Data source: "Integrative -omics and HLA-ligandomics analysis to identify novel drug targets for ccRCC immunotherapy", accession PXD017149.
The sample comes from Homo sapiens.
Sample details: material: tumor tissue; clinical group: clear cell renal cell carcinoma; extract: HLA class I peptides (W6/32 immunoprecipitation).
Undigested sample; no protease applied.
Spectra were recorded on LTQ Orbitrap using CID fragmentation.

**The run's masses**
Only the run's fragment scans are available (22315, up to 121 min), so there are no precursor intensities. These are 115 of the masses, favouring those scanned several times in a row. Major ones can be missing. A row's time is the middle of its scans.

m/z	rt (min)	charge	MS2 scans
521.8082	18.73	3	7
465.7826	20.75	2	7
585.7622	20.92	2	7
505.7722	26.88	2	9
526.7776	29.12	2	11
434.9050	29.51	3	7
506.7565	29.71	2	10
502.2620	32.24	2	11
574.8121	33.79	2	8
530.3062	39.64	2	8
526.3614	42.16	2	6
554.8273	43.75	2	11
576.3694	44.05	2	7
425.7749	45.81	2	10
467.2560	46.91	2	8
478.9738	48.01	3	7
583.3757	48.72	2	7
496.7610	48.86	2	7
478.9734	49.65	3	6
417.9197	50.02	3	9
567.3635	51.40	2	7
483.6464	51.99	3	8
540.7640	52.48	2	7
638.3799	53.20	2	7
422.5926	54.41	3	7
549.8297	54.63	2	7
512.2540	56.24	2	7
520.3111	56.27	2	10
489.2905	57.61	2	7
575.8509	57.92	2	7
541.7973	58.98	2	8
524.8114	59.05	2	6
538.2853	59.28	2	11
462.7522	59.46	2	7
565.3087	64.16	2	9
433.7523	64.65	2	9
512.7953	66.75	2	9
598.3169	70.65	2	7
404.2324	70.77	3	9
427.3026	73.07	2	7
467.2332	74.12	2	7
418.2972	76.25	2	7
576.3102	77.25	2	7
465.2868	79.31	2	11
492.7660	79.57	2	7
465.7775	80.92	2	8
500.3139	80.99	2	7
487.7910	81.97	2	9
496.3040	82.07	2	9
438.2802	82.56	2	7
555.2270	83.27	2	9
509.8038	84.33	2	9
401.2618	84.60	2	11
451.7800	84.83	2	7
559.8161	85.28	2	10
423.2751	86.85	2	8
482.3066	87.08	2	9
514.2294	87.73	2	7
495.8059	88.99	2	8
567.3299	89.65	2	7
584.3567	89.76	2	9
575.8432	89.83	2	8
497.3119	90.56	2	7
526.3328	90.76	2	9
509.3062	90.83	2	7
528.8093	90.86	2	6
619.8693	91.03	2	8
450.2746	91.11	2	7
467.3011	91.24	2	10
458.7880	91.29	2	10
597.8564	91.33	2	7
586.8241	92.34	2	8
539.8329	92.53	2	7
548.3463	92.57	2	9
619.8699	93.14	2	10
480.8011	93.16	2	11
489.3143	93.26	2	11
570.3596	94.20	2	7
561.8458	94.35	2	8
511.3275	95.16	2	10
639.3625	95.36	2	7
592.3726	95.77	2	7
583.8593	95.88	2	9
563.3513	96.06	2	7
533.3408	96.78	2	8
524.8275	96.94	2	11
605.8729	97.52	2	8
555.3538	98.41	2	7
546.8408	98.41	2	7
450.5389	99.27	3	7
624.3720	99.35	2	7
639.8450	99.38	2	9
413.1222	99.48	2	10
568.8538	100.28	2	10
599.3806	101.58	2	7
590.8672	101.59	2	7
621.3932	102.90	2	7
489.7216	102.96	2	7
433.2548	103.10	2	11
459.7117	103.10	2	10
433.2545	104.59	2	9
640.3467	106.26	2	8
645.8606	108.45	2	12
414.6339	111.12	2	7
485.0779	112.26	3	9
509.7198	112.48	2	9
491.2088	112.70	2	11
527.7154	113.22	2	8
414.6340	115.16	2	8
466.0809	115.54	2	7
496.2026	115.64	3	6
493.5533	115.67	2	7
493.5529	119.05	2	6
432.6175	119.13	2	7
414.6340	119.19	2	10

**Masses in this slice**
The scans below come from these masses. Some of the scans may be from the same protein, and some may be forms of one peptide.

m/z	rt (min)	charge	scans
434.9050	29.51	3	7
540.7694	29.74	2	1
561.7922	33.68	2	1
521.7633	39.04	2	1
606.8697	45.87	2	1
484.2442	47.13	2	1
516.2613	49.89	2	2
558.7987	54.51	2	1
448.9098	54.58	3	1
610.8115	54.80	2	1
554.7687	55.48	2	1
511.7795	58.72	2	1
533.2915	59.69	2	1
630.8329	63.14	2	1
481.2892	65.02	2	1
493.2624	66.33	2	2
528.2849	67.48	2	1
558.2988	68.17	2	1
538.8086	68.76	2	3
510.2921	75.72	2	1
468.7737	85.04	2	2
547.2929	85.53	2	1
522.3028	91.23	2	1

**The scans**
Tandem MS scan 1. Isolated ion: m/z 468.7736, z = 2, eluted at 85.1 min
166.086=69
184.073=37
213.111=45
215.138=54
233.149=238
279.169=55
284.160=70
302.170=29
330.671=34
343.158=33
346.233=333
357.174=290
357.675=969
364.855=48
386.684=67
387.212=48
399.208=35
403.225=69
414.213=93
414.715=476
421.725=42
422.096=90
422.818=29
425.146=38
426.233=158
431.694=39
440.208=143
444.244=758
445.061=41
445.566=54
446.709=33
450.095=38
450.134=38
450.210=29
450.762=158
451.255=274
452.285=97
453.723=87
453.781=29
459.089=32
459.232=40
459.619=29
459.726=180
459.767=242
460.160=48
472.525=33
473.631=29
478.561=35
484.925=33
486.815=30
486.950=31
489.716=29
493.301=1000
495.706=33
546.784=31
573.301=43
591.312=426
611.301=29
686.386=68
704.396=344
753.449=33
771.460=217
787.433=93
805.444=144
Interpreted peaks: {"233.149": "y2", "346.233": "y3", "493.301": "y4", "444.244": "b4", "591.312": "b5", "704.396": "b6", "805.444": "b7", "403.225": "b7^2", "215.138": "y2-H2O", "426.233": "b4-H2O", "573.301": "b5-H2O", "686.386": "b6-H2O", "787.433": "b7-H2O", "459.767": "precursor-H2O^2"}
Call: KLSDFLTL
Certainty: leaning, 75%

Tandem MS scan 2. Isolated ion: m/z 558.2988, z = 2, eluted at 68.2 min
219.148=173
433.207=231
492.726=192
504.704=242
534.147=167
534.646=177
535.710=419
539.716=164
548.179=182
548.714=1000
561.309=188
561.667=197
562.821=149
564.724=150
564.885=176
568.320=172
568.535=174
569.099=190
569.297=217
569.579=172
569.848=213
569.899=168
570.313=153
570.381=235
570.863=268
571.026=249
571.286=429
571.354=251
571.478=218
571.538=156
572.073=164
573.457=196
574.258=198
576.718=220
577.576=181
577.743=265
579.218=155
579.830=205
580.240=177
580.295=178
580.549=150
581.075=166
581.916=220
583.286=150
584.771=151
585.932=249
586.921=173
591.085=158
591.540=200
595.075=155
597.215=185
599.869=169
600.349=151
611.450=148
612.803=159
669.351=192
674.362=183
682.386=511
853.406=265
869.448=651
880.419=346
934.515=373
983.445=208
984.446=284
Interpreted peaks: {"571.286": "y4", "869.448": "y7", "934.515": "b8", "674.362": "b6-H2O", "219.148": "a2"}
Call: FVANLFNKY
Certainty: doubtful, 35%
Protein: Plastin-3 (PLS3, P13797), if the peptide is right

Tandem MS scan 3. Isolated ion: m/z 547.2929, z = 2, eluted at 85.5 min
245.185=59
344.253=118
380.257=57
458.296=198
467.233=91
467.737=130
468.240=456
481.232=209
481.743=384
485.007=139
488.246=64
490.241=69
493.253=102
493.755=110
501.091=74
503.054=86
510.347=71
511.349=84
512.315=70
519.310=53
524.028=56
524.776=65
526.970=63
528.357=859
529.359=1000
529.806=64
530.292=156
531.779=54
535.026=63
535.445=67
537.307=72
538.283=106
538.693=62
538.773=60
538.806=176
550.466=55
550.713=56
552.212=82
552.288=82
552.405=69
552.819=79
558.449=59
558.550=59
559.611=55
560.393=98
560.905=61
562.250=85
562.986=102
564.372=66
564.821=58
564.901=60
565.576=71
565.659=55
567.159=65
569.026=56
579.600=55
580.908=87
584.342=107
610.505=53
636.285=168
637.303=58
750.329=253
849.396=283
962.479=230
Interpreted peaks: {"245.185": "y2", "344.253": "y3", "458.296": "y4", "636.285": "b5", "750.329": "b6", "849.396": "b7", "962.479": "b8", "538.283": "precursor-H2O^2", "538.773": "precursor-NH3^2"}
Call: YEETLNVLL
Certainty: confident, 99%
Protein: BTB/POZ domain-containing adapter for CUL3-mediated RhoA degradation protein 2 (TNFAIP1, Q13829)

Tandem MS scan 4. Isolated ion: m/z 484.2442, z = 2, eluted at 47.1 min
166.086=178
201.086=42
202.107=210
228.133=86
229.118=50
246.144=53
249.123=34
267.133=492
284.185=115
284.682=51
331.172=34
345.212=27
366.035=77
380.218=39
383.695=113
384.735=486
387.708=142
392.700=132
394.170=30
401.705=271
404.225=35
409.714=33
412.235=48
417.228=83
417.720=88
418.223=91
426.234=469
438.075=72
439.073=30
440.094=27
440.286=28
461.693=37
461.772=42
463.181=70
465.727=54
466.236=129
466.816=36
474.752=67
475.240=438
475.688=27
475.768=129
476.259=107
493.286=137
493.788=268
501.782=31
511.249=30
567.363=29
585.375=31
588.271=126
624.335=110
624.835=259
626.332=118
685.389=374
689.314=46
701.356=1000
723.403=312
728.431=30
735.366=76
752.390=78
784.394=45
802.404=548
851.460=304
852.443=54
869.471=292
Interpreted peaks: {"166.086": "y1", "267.133": "y2", "380.218": "y3", "331.172": "b3", "588.271": "b6", "701.356": "b7", "802.404": "b8", "401.705": "b8^2", "249.123": "y2-H2O", "784.394": "b8-H2O", "392.700": "b8-H2O^2", "475.240": "precursor-H2O^2"}
Call: SSREGAITF
Certainty: confident, 98%
Protein: Signal transducer and activator of transcription 1-alpha/beta (STAT1, P42224)

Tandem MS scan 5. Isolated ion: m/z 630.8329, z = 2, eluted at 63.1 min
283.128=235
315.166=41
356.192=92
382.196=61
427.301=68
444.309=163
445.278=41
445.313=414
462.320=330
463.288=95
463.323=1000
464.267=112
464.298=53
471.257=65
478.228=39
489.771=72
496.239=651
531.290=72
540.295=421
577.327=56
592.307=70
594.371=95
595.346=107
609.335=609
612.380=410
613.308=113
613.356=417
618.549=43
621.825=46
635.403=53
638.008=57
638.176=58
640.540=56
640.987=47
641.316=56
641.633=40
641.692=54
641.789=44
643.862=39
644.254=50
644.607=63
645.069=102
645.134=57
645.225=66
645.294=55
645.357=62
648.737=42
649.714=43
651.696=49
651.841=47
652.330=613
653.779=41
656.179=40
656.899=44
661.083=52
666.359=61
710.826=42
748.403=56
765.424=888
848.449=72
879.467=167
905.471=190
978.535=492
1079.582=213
Interpreted peaks: {"283.128": "y2", "382.196": "y3", "496.239": "y4", "652.330": "y6", "848.449": "y8", "905.471": "y9", "356.192": "b3", "609.335": "b6", "666.359": "b7", "765.424": "b8", "879.467": "b9", "978.535": "b10", "1079.582": "b11", "478.228": "y4-H2O", "592.307": "b6-NH3", "748.403": "b8-NH3", "621.825": "precursor-H2O^2", "315.166": "internal NVT"}
Call: VQQGPVGVNVTY
Certainty: confident, 99%
Protein: Filamin-A (FLNA, P21333)

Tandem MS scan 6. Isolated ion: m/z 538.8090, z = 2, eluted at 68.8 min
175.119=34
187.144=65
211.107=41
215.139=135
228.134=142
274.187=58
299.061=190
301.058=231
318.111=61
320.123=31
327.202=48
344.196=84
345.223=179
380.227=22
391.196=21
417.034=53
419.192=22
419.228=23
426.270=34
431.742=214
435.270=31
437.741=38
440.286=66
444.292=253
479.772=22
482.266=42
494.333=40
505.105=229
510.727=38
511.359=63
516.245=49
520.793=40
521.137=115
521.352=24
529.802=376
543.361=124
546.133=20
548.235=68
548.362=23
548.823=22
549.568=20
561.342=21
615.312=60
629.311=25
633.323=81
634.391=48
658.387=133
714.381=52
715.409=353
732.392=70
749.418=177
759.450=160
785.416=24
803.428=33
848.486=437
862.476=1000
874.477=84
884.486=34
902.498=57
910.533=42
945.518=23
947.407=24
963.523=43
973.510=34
Interpreted peaks: {"175.119": "y1", "274.187": "y2", "345.223": "y3", "444.292": "y4", "543.361": "y5", "658.387": "y6", "715.409": "y7", "862.476": "y8", "431.742": "y8^2", "963.523": "y9", "482.266": "y9^2", "215.139": "b2", "419.228": "b4", "633.323": "b6", "732.392": "b7", "803.428": "b8", "902.498": "b9", "945.518": "y9-H2O", "344.196": "b3-H2O", "516.245": "b5-H2O", "615.312": "b6-H2O", "714.381": "b7-H2O", "785.416": "b8-H2O", "884.486": "b9-H2O", "187.144": "a2", "529.802": "precursor-H2O^2", "320.123": "internal FGD", "419.192": "internal FGDV"}
Call: LTFGDVVAVR
Certainty: confident, 99%
Protein: Fatty acid-binding protein, brain (FABP7, O15540)
Probable co-eluting peptide: MADPNIRFL (2+), giving b3 318.111, y3 435.270, y6 759.450, y7 874.477

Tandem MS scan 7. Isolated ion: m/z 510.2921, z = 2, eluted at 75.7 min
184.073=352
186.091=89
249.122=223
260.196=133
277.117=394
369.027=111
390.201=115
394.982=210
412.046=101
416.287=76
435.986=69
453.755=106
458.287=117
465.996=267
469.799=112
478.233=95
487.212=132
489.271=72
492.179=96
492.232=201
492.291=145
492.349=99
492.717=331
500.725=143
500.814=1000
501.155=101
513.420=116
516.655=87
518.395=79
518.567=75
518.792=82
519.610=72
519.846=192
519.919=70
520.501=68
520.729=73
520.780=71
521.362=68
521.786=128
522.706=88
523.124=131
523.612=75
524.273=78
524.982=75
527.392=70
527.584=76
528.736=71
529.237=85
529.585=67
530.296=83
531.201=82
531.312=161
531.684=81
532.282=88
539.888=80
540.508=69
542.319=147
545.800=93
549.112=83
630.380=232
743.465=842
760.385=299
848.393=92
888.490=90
Interpreted peaks: {"260.196": "y2", "416.287": "y4", "531.312": "y5", "630.380": "y6", "743.465": "y7", "277.117": "b2", "390.201": "b3", "489.271": "b4", "760.385": "b7", "249.122": "a2"}
Call: FELVDGVKL
Certainty: confident, 99%
Protein: Neuropilin-1 (NRP1, O14786)

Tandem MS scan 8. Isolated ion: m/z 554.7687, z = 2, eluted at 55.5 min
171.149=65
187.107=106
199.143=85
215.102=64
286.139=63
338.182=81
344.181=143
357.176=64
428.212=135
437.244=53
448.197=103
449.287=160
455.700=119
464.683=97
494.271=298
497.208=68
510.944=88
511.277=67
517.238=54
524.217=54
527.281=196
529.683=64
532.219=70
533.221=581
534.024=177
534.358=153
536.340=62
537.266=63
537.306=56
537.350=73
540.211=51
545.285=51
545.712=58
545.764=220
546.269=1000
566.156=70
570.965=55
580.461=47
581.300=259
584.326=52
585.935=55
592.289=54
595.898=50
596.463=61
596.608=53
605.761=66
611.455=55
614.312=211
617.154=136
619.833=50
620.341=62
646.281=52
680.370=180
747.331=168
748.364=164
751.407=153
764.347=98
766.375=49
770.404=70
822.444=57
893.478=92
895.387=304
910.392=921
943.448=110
Interpreted peaks: {"517.238": "y4", "646.281": "y5", "747.331": "y6", "910.392": "y7", "455.700": "y7^2", "199.143": "b2", "943.448": "b8", "171.149": "a2", "545.764": "precursor-H2O^2"}
Call: VVYTEDHVF
Certainty: confident, 99%
Protein: Ras GTPase-activating protein 3 (RASA3, Q14644)

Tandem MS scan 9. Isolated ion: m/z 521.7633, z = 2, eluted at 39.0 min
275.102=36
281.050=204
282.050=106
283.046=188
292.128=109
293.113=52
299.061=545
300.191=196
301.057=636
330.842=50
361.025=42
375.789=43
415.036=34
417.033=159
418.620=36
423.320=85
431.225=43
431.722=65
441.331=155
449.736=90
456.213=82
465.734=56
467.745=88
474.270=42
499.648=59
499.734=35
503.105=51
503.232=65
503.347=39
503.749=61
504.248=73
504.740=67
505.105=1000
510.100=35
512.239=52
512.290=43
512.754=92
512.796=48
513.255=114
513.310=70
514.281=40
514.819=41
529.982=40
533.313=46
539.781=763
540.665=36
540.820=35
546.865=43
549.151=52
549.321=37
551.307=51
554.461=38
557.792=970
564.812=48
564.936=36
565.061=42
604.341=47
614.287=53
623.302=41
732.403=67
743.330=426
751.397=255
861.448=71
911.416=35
Interpreted peaks: {"623.302": "y5", "751.397": "y6", "292.128": "b2", "533.313": "b4", "604.341": "b5", "732.403": "b6", "861.448": "b7", "431.225": "b7^2", "293.113": "y2-H2O", "431.722": "y7-NH3^2", "275.102": "b2-NH3", "512.754": "precursor-H2O^2", "513.255": "precursor-NH3^2"}
Call: YQKLAQEY
Certainty: leaning, 80%
Also possible: YQKALQEY [doubtful, 10%]
Protein: Protein phosphatase 1 regulatory subunit 21 (PPP1R21, Q6ZMI0), if the peptide is right

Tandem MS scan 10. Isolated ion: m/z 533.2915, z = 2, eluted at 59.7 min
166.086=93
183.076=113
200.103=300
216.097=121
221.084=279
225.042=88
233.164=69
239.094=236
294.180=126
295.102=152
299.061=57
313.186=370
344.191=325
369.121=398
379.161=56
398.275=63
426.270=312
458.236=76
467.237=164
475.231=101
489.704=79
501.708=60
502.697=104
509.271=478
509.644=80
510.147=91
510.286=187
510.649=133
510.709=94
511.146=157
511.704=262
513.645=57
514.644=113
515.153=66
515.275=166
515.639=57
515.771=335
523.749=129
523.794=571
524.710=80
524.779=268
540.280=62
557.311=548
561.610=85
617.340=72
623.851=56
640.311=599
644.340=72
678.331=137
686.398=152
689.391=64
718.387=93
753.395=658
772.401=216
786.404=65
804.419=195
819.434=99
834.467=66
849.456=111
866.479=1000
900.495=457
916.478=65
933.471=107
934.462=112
Interpreted peaks: {"166.086": "y1", "294.180": "y2", "509.271": "y4", "640.311": "y5", "753.395": "y6", "866.479": "y7", "200.103": "b2", "313.186": "b3", "426.270": "b4", "557.311": "b5", "644.340": "b6", "772.401": "b7", "900.495": "b8", "849.456": "y7-NH3", "183.076": "b2-NH3", "540.280": "b5-NH3", "398.275": "a4", "524.779": "precursor-NH3^2", "216.097": "internal SQ", "344.191": "internal SQK", "475.231": "internal MSQK"}
Call: AQLLMSQKF
Certainty: confident, 99%
Protein: Disks large-associated protein 2 (DLGAP2, Q9P1A6) (or a close relative)

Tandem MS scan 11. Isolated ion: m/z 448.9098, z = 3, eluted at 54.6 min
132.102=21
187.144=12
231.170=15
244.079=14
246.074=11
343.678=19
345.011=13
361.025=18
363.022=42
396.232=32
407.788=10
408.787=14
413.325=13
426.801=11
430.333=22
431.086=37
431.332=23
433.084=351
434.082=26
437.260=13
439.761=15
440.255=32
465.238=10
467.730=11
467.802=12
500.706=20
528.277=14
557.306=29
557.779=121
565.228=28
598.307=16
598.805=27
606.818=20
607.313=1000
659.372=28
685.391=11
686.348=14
Interpreted peaks: {"132.102": "y1", "231.170": "y2", "659.372": "y6", "557.306": "b4", "686.348": "b5", "343.678": "b5^2", "465.238": "b7^2", "557.779": "b9^2", "607.313": "b10^2", "598.307": "b10-H2O^2", "598.805": "b10-NH3^2"}
Call: KEWLEDKGQVL
Certainty: confident, 99%
Protein: Lupus La protein (SSB, P05455)

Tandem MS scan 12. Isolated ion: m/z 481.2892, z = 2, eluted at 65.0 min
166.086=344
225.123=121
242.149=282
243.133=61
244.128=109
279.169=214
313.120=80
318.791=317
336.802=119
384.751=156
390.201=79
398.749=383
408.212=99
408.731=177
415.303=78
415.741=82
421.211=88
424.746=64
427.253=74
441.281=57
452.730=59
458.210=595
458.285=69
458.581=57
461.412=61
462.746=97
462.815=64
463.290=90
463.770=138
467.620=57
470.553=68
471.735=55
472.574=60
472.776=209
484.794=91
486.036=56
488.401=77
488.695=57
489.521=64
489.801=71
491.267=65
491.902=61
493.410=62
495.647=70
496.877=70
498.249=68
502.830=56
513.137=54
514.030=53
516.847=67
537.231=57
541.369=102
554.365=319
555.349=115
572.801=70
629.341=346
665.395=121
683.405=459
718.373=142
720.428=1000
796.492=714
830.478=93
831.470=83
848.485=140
Interpreted peaks: {"166.086": "y1", "279.169": "y2", "408.212": "y3", "720.428": "y6", "848.485": "y7", "424.746": "y7^2", "242.149": "b2", "441.281": "b4", "554.365": "b5", "683.405": "b6", "796.492": "b7", "398.749": "b7^2", "390.201": "y3-H2O", "830.478": "y7-H2O", "415.741": "y7-H2O^2", "225.123": "b2-NH3", "665.395": "b6-H2O", "472.776": "precursor-NH3^2", "243.133": "internal IE", "427.253": "internal AIEL"}
Call: IQKAIELF
Certainty: confident, 99%
Protein: Glycylpeptide N-tetradecanoyltransferase 1 (NMT1, P30419)

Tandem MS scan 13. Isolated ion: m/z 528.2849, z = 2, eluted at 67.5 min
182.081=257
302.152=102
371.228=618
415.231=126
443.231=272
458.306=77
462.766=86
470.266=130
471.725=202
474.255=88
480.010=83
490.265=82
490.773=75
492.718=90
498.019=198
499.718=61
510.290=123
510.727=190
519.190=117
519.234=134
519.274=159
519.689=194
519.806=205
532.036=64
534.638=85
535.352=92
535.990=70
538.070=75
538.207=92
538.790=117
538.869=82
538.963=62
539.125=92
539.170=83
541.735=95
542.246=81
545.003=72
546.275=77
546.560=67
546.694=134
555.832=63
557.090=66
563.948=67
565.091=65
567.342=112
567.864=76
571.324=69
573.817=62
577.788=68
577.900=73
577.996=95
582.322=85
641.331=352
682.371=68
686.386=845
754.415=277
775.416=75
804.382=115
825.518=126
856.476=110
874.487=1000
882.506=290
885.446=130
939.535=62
Interpreted peaks: {"182.081": "y1", "510.290": "y4", "641.331": "y5", "754.415": "y6", "885.446": "y7", "443.231": "y7^2", "302.152": "b3", "546.275": "b5", "775.416": "b7", "874.487": "b8", "856.476": "b8-H2O", "519.274": "precursor-H2O^2"}
Call: GLMIMKTVY
Certainty: confident, 99%
Protein: Receptor-interacting serine/threonine-protein kinase 1 (RIPK1, Q13546)

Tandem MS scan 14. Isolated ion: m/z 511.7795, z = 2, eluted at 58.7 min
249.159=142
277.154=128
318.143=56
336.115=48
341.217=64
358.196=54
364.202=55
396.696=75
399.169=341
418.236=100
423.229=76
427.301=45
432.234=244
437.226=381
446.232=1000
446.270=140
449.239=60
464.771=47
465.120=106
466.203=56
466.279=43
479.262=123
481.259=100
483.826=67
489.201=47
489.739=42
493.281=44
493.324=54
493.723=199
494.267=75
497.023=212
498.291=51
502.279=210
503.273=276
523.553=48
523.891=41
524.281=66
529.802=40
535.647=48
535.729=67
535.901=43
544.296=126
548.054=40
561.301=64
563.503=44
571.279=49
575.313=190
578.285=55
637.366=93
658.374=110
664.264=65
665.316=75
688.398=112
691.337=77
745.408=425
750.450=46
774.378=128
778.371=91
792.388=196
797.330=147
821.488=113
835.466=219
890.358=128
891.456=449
Interpreted peaks: {"544.296": "y5", "479.262": "b4", "691.337": "b6", "792.388": "b7", "396.696": "b7^2", "891.456": "b8", "446.232": "b8^2", "774.378": "b7-H2O", "437.226": "b8-H2O^2"}
Call: LEHVPDTVL
Certainty: confident, 99%
Protein: F-box/WD repeat-containing protein 8 (FBXW8, Q8N3Y1)

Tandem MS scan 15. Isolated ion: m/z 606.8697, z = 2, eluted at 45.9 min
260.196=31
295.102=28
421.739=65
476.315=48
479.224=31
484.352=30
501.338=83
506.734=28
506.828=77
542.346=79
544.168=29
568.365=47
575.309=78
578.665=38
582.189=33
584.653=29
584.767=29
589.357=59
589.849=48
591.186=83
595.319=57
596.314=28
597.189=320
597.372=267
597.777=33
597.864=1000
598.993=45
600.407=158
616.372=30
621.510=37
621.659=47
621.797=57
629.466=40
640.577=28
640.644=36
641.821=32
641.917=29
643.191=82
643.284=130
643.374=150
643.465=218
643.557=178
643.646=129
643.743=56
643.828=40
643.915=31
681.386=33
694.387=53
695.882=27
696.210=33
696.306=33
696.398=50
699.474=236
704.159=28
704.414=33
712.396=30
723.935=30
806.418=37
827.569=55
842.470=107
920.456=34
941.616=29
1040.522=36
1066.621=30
Interpreted peaks: {"260.196": "y2", "501.338": "y4", "600.407": "y5", "699.474": "y6", "827.569": "y7", "941.616": "y8", "506.828": "y9^2", "542.346": "y10^2", "712.396": "b7", "1066.621": "b10", "595.319": "b6-H2O", "694.387": "b7-H2O", "597.864": "precursor-H2O^2"}
Call: EAANKVVLQLK
Certainty: confident, 99%
Protein: COMM domain-containing protein 8 (COMMD8, Q9NX08)

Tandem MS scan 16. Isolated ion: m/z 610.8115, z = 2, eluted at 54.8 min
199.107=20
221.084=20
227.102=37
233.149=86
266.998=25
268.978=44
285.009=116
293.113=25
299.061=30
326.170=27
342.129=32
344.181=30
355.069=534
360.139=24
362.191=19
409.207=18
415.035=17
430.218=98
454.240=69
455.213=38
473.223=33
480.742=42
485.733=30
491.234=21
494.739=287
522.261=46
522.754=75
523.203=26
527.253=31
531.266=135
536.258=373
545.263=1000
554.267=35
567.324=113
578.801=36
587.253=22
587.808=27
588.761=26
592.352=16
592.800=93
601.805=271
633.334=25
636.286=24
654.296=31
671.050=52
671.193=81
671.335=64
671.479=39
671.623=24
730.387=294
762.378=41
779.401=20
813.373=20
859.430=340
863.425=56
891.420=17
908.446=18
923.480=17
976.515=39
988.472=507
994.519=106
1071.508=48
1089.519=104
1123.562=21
Interpreted peaks: {"233.149": "y2", "362.191": "y3", "491.234": "y4", "654.296": "y5", "923.480": "y7", "994.519": "y8", "1123.562": "y9", "227.102": "b2", "454.240": "b4", "567.324": "b5", "730.387": "b6", "859.430": "b7", "430.218": "b7^2", "988.472": "b8", "494.739": "b8^2", "1089.519": "b9", "545.263": "b9^2", "344.181": "y3-H2O", "473.223": "y4-H2O", "636.286": "y5-H2O", "976.515": "y8-H2O", "485.733": "b8-H2O^2", "1071.508": "b9-H2O", "536.258": "b9-H2O^2", "199.107": "a2", "601.805": "precursor-H2O^2", "293.113": "internal YE", "342.129": "internal EET-H2O", "360.139": "internal EET", "523.203": "internal YEET"}
Call: PEARIYEETL
Certainty: confident, 99%
Protein: BTB/POZ domain-containing adapter for CUL3-mediated RhoA degradation protein 2 (TNFAIP1, Q13829) (or a close relative)

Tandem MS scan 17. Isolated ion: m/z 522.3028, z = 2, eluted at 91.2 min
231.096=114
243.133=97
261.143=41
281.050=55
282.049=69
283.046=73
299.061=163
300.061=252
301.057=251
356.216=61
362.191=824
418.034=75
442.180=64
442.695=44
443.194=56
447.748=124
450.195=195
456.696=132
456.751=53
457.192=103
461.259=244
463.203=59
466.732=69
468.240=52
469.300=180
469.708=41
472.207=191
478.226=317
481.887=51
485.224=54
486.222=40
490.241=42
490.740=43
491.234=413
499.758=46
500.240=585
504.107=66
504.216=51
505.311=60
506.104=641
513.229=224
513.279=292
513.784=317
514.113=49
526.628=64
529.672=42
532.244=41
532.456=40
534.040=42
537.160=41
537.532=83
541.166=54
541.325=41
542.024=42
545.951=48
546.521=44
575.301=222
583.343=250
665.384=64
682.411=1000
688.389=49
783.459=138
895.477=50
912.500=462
Interpreted peaks: {"261.143": "y2", "362.191": "y3", "461.259": "y4", "575.301": "y5", "688.389": "y6", "243.133": "b2", "356.216": "b3", "469.300": "b4", "583.343": "b5", "682.411": "b6", "783.459": "b7", "912.500": "b8", "665.384": "b6-NH3", "895.477": "b8-NH3", "513.784": "precursor-NH3^2", "231.096": "internal TE"}
Call: IELLNVTEL
Certainty: confident, 99%
Protein: Signal transducer and activator of transcription 1-alpha/beta (STAT1, P42224)

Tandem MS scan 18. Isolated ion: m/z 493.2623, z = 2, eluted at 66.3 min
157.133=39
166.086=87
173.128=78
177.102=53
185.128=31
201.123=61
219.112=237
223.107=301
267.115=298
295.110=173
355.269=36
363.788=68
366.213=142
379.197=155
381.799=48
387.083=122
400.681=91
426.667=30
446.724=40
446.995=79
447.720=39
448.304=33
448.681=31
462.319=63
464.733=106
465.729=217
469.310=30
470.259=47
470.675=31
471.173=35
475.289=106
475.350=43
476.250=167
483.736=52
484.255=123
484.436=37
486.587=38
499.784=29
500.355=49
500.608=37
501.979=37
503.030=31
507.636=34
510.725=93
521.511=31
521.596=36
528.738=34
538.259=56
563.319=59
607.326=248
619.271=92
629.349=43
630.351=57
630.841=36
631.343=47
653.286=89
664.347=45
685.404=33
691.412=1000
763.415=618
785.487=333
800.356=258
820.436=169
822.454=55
Interpreted peaks: {"166.086": "y1", "223.107": "y2", "379.197": "y4", "563.319": "y6", "691.412": "y7", "822.454": "y8", "295.110": "b2", "607.326": "b5", "664.347": "b6", "763.415": "b7", "820.436": "b8", "267.115": "a2", "484.255": "precursor-H2O^2"}
Call: YMKALGVGF
Certainty: confident, 99%
Protein: Fatty acid-binding protein, brain (FABP7, O15540)
Probable co-eluting peptide: ALFDGDPHL (2+), giving b2 185.128, y3 366.213, y5 538.259, b6 619.271, y6 653.286, y7 800.356

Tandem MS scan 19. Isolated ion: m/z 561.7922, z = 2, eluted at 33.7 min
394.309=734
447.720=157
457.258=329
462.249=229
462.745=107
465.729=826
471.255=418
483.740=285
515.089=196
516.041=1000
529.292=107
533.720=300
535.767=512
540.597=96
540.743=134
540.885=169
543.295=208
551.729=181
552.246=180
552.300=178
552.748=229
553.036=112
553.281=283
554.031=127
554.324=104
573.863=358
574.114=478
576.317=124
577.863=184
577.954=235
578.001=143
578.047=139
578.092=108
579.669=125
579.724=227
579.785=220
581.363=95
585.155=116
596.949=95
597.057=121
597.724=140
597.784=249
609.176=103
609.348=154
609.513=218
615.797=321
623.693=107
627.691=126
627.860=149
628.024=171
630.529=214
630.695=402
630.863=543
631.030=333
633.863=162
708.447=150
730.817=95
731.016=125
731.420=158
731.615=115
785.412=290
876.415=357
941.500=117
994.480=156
Interpreted peaks: {"994.480": "y9", "785.412": "b7", "941.500": "b9", "471.255": "b9^2", "462.249": "b9-H2O^2", "462.745": "b9-NH3^2", "553.281": "precursor-NH3^2"}
Call: KQKDLGDGVY
Certainty: fairly confident, 90%
Protein: Filamin-A (FLNA, P21333)

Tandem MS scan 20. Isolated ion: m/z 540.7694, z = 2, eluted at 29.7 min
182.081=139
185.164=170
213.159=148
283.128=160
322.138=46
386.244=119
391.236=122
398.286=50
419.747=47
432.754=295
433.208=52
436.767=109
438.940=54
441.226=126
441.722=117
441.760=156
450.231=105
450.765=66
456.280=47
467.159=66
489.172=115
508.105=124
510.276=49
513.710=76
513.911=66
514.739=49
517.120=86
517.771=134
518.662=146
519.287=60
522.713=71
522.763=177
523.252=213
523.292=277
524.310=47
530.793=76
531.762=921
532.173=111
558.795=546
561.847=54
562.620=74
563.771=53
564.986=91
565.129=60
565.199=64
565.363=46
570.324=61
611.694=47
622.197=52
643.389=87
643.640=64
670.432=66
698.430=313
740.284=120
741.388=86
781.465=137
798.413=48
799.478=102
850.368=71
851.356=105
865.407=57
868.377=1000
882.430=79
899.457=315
Interpreted peaks: {"182.081": "y1", "283.128": "y2", "740.284": "y7", "868.377": "y8", "213.159": "b2", "456.280": "b4", "570.324": "b5", "741.388": "b7", "798.413": "b8", "899.457": "b9", "450.231": "b9^2", "322.138": "y3-H2O", "850.368": "y8-H2O", "851.356": "y8-NH3", "882.430": "b9-NH3", "441.226": "b9-H2O^2", "441.722": "b9-NH3^2", "185.164": "a2", "531.762": "precursor-H2O^2"}
Call: LVKDNGNGTY
Certainty: confident, 99%
Protein: Filamin-A (FLNA, P21333)

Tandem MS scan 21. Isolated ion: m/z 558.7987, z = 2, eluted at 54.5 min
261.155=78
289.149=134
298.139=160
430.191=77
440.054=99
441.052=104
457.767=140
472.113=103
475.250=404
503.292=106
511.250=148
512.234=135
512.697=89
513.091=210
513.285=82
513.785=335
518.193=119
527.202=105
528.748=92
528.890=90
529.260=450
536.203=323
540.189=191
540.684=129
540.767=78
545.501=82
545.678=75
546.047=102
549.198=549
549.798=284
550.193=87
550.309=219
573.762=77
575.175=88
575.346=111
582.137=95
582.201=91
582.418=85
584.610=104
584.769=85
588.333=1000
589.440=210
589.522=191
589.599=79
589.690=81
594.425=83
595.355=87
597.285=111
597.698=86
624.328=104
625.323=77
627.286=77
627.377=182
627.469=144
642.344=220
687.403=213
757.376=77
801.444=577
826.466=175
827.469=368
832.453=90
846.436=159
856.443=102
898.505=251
Interpreted peaks: {"261.155": "y2", "475.250": "y4", "588.333": "y5", "687.403": "y6", "801.444": "y7", "457.767": "y8^2", "430.191": "b4", "529.260": "b5", "642.344": "b6", "757.376": "b7", "856.443": "b8", "298.139": "b3-H2O", "511.250": "b5-H2O", "512.234": "b5-NH3", "624.328": "b6-H2O", "625.323": "b6-NH3"}
Call: DSINVIDVNK
Certainty: confident, 99%
Protein: Geranylgeranyl transferase type-2 subunit beta (RABGGTB, P53611)

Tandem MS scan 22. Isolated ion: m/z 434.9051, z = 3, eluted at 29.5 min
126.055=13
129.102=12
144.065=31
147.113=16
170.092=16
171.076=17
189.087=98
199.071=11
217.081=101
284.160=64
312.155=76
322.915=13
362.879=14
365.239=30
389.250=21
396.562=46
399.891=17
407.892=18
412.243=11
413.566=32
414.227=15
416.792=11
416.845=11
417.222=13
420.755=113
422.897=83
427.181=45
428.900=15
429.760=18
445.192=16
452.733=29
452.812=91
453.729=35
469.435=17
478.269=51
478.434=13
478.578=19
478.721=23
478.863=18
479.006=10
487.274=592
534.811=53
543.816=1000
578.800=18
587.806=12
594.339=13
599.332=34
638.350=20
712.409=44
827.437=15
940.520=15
Interpreted peaks: {"147.113": "y1", "389.250": "y3", "365.239": "y6^2", "429.760": "y7^2", "487.274": "y8^2", "543.816": "y9^2", "362.879": "y9^3", "594.339": "y10^2", "396.562": "y10^3", "217.081": "b2", "445.192": "b4", "578.800": "b10^2", "129.102": "y1-H2O", "420.755": "y7-H2O^2", "478.269": "y8-H2O^2", "534.811": "y9-H2O^2", "199.071": "b2-H2O", "312.155": "b3-H2O", "427.181": "b4-H2O", "189.087": "a2", "428.900": "precursor-H2O^3"}
Call: DTIDERAINKK
Certainty: confident, 99%
Protein: Plastin-3 (PLS3, P13797) (or a close relative)

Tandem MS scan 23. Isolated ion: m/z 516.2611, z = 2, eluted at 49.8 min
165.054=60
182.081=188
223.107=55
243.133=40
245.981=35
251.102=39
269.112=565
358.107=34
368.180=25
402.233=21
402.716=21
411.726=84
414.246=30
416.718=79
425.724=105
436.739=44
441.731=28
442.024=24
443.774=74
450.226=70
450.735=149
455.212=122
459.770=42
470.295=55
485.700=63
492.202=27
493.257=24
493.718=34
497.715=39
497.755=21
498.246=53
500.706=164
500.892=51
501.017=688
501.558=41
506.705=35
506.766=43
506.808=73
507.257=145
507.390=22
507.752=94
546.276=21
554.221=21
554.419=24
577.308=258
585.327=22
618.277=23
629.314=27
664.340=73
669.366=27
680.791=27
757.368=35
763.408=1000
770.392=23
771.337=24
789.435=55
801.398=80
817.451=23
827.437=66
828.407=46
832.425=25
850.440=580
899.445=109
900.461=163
Interpreted peaks: {"182.081": "y1", "269.112": "y2", "368.180": "y3", "455.212": "y4", "618.277": "y5", "414.246": "b4", "577.308": "b5", "664.340": "b6", "763.408": "b7", "850.440": "b8", "425.724": "b8^2", "251.102": "y2-H2O", "832.425": "b8-H2O", "416.718": "b8-H2O^2", "507.257": "precursor-H2O^2", "507.752": "precursor-NH3^2"}
Call: GSRLYSVSY
Certainty: confident, 99%
Protein: Filamin-A (FLNA, P21333)
Probable co-eluting peptide: KEEELQAAL (2+), giving y4 402.233, b5 629.314, b6 757.368, b7 828.407, b8 899.445

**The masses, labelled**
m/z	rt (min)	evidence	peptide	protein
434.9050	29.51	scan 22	DTIDERAINKK	PLS3 (or a close relative)
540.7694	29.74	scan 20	LVKDNGNGTY	FLNA
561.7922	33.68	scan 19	KQKDLGDGVY	FLNA
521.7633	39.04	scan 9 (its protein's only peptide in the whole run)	YQKLAQEY (uncertain)	PPP1R21, if the peptide is right (rests on one peptide)
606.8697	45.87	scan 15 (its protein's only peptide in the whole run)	EAANKVVLQLK	COMMD8 (rests on one peptide)
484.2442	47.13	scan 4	SSREGAITF	STAT1
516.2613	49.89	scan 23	GSRLYSVSY	FLNA
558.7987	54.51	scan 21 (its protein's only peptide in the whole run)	DSINVIDVNK	RABGGTB (rests on one peptide)
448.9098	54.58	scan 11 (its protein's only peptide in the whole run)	KEWLEDKGQVL	SSB (rests on one peptide)
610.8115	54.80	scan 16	PEARIYEETL	TNFAIP1 (or a close relative)
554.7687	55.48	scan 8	VVYTEDHVF	RASA3
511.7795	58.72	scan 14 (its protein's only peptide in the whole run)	LEHVPDTVL	FBXW8 (rests on one peptide)
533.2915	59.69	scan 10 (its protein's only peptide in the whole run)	AQLLMSQKF	DLGAP2 (or a close relative) (rests on one peptide)
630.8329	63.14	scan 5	VQQGPVGVNVTY	FLNA
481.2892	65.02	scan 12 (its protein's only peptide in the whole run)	IQKAIELF	NMT1 (rests on one peptide)
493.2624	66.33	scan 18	YMKALGVGF	FABP7
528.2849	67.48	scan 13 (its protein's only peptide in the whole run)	GLMIMKTVY	RIPK1 (rests on one peptide)
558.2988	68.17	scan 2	FVANLFNKY (only a guess)	PLS3, if the peptide is right
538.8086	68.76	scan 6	LTFGDVVAVR	FABP7
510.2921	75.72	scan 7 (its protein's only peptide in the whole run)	FELVDGVKL	NRP1 (rests on one peptide)
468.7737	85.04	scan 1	KLSDFLTL (uncertain)	-
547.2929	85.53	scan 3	YEETLNVLL	TNFAIP1
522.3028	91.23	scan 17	IELLNVTEL	STAT1

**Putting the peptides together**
- Scans 3 and 16: 2 peptides of BTB/POZ domain-containing adapter for CUL3-mediated RhoA degradation protein 2 (TNFAIP1, Q13829). These scans cover residues 242-255 of its 316 residues. 1 of the peptides could also come from a close relative.
- Scans 4 and 17: 2 peptides of Signal transducer and activator of transcription 1-alpha/beta (STAT1, P42224). These scans cover residues 218-226 and 606-614 of its 750 residues.
- Scans 5, 19, 20 and 23: 4 peptides of Filamin-A (FLNA, P21333). These scans cover residues 529-538, 722-731, 940-951 and 2610-2618 of its 2647 residues.
- Scans 6 and 18: 2 peptides of Fatty acid-binding protein, brain (FABP7, O15540). These scans cover residues 20-28 and 118-127 of its 132 residues.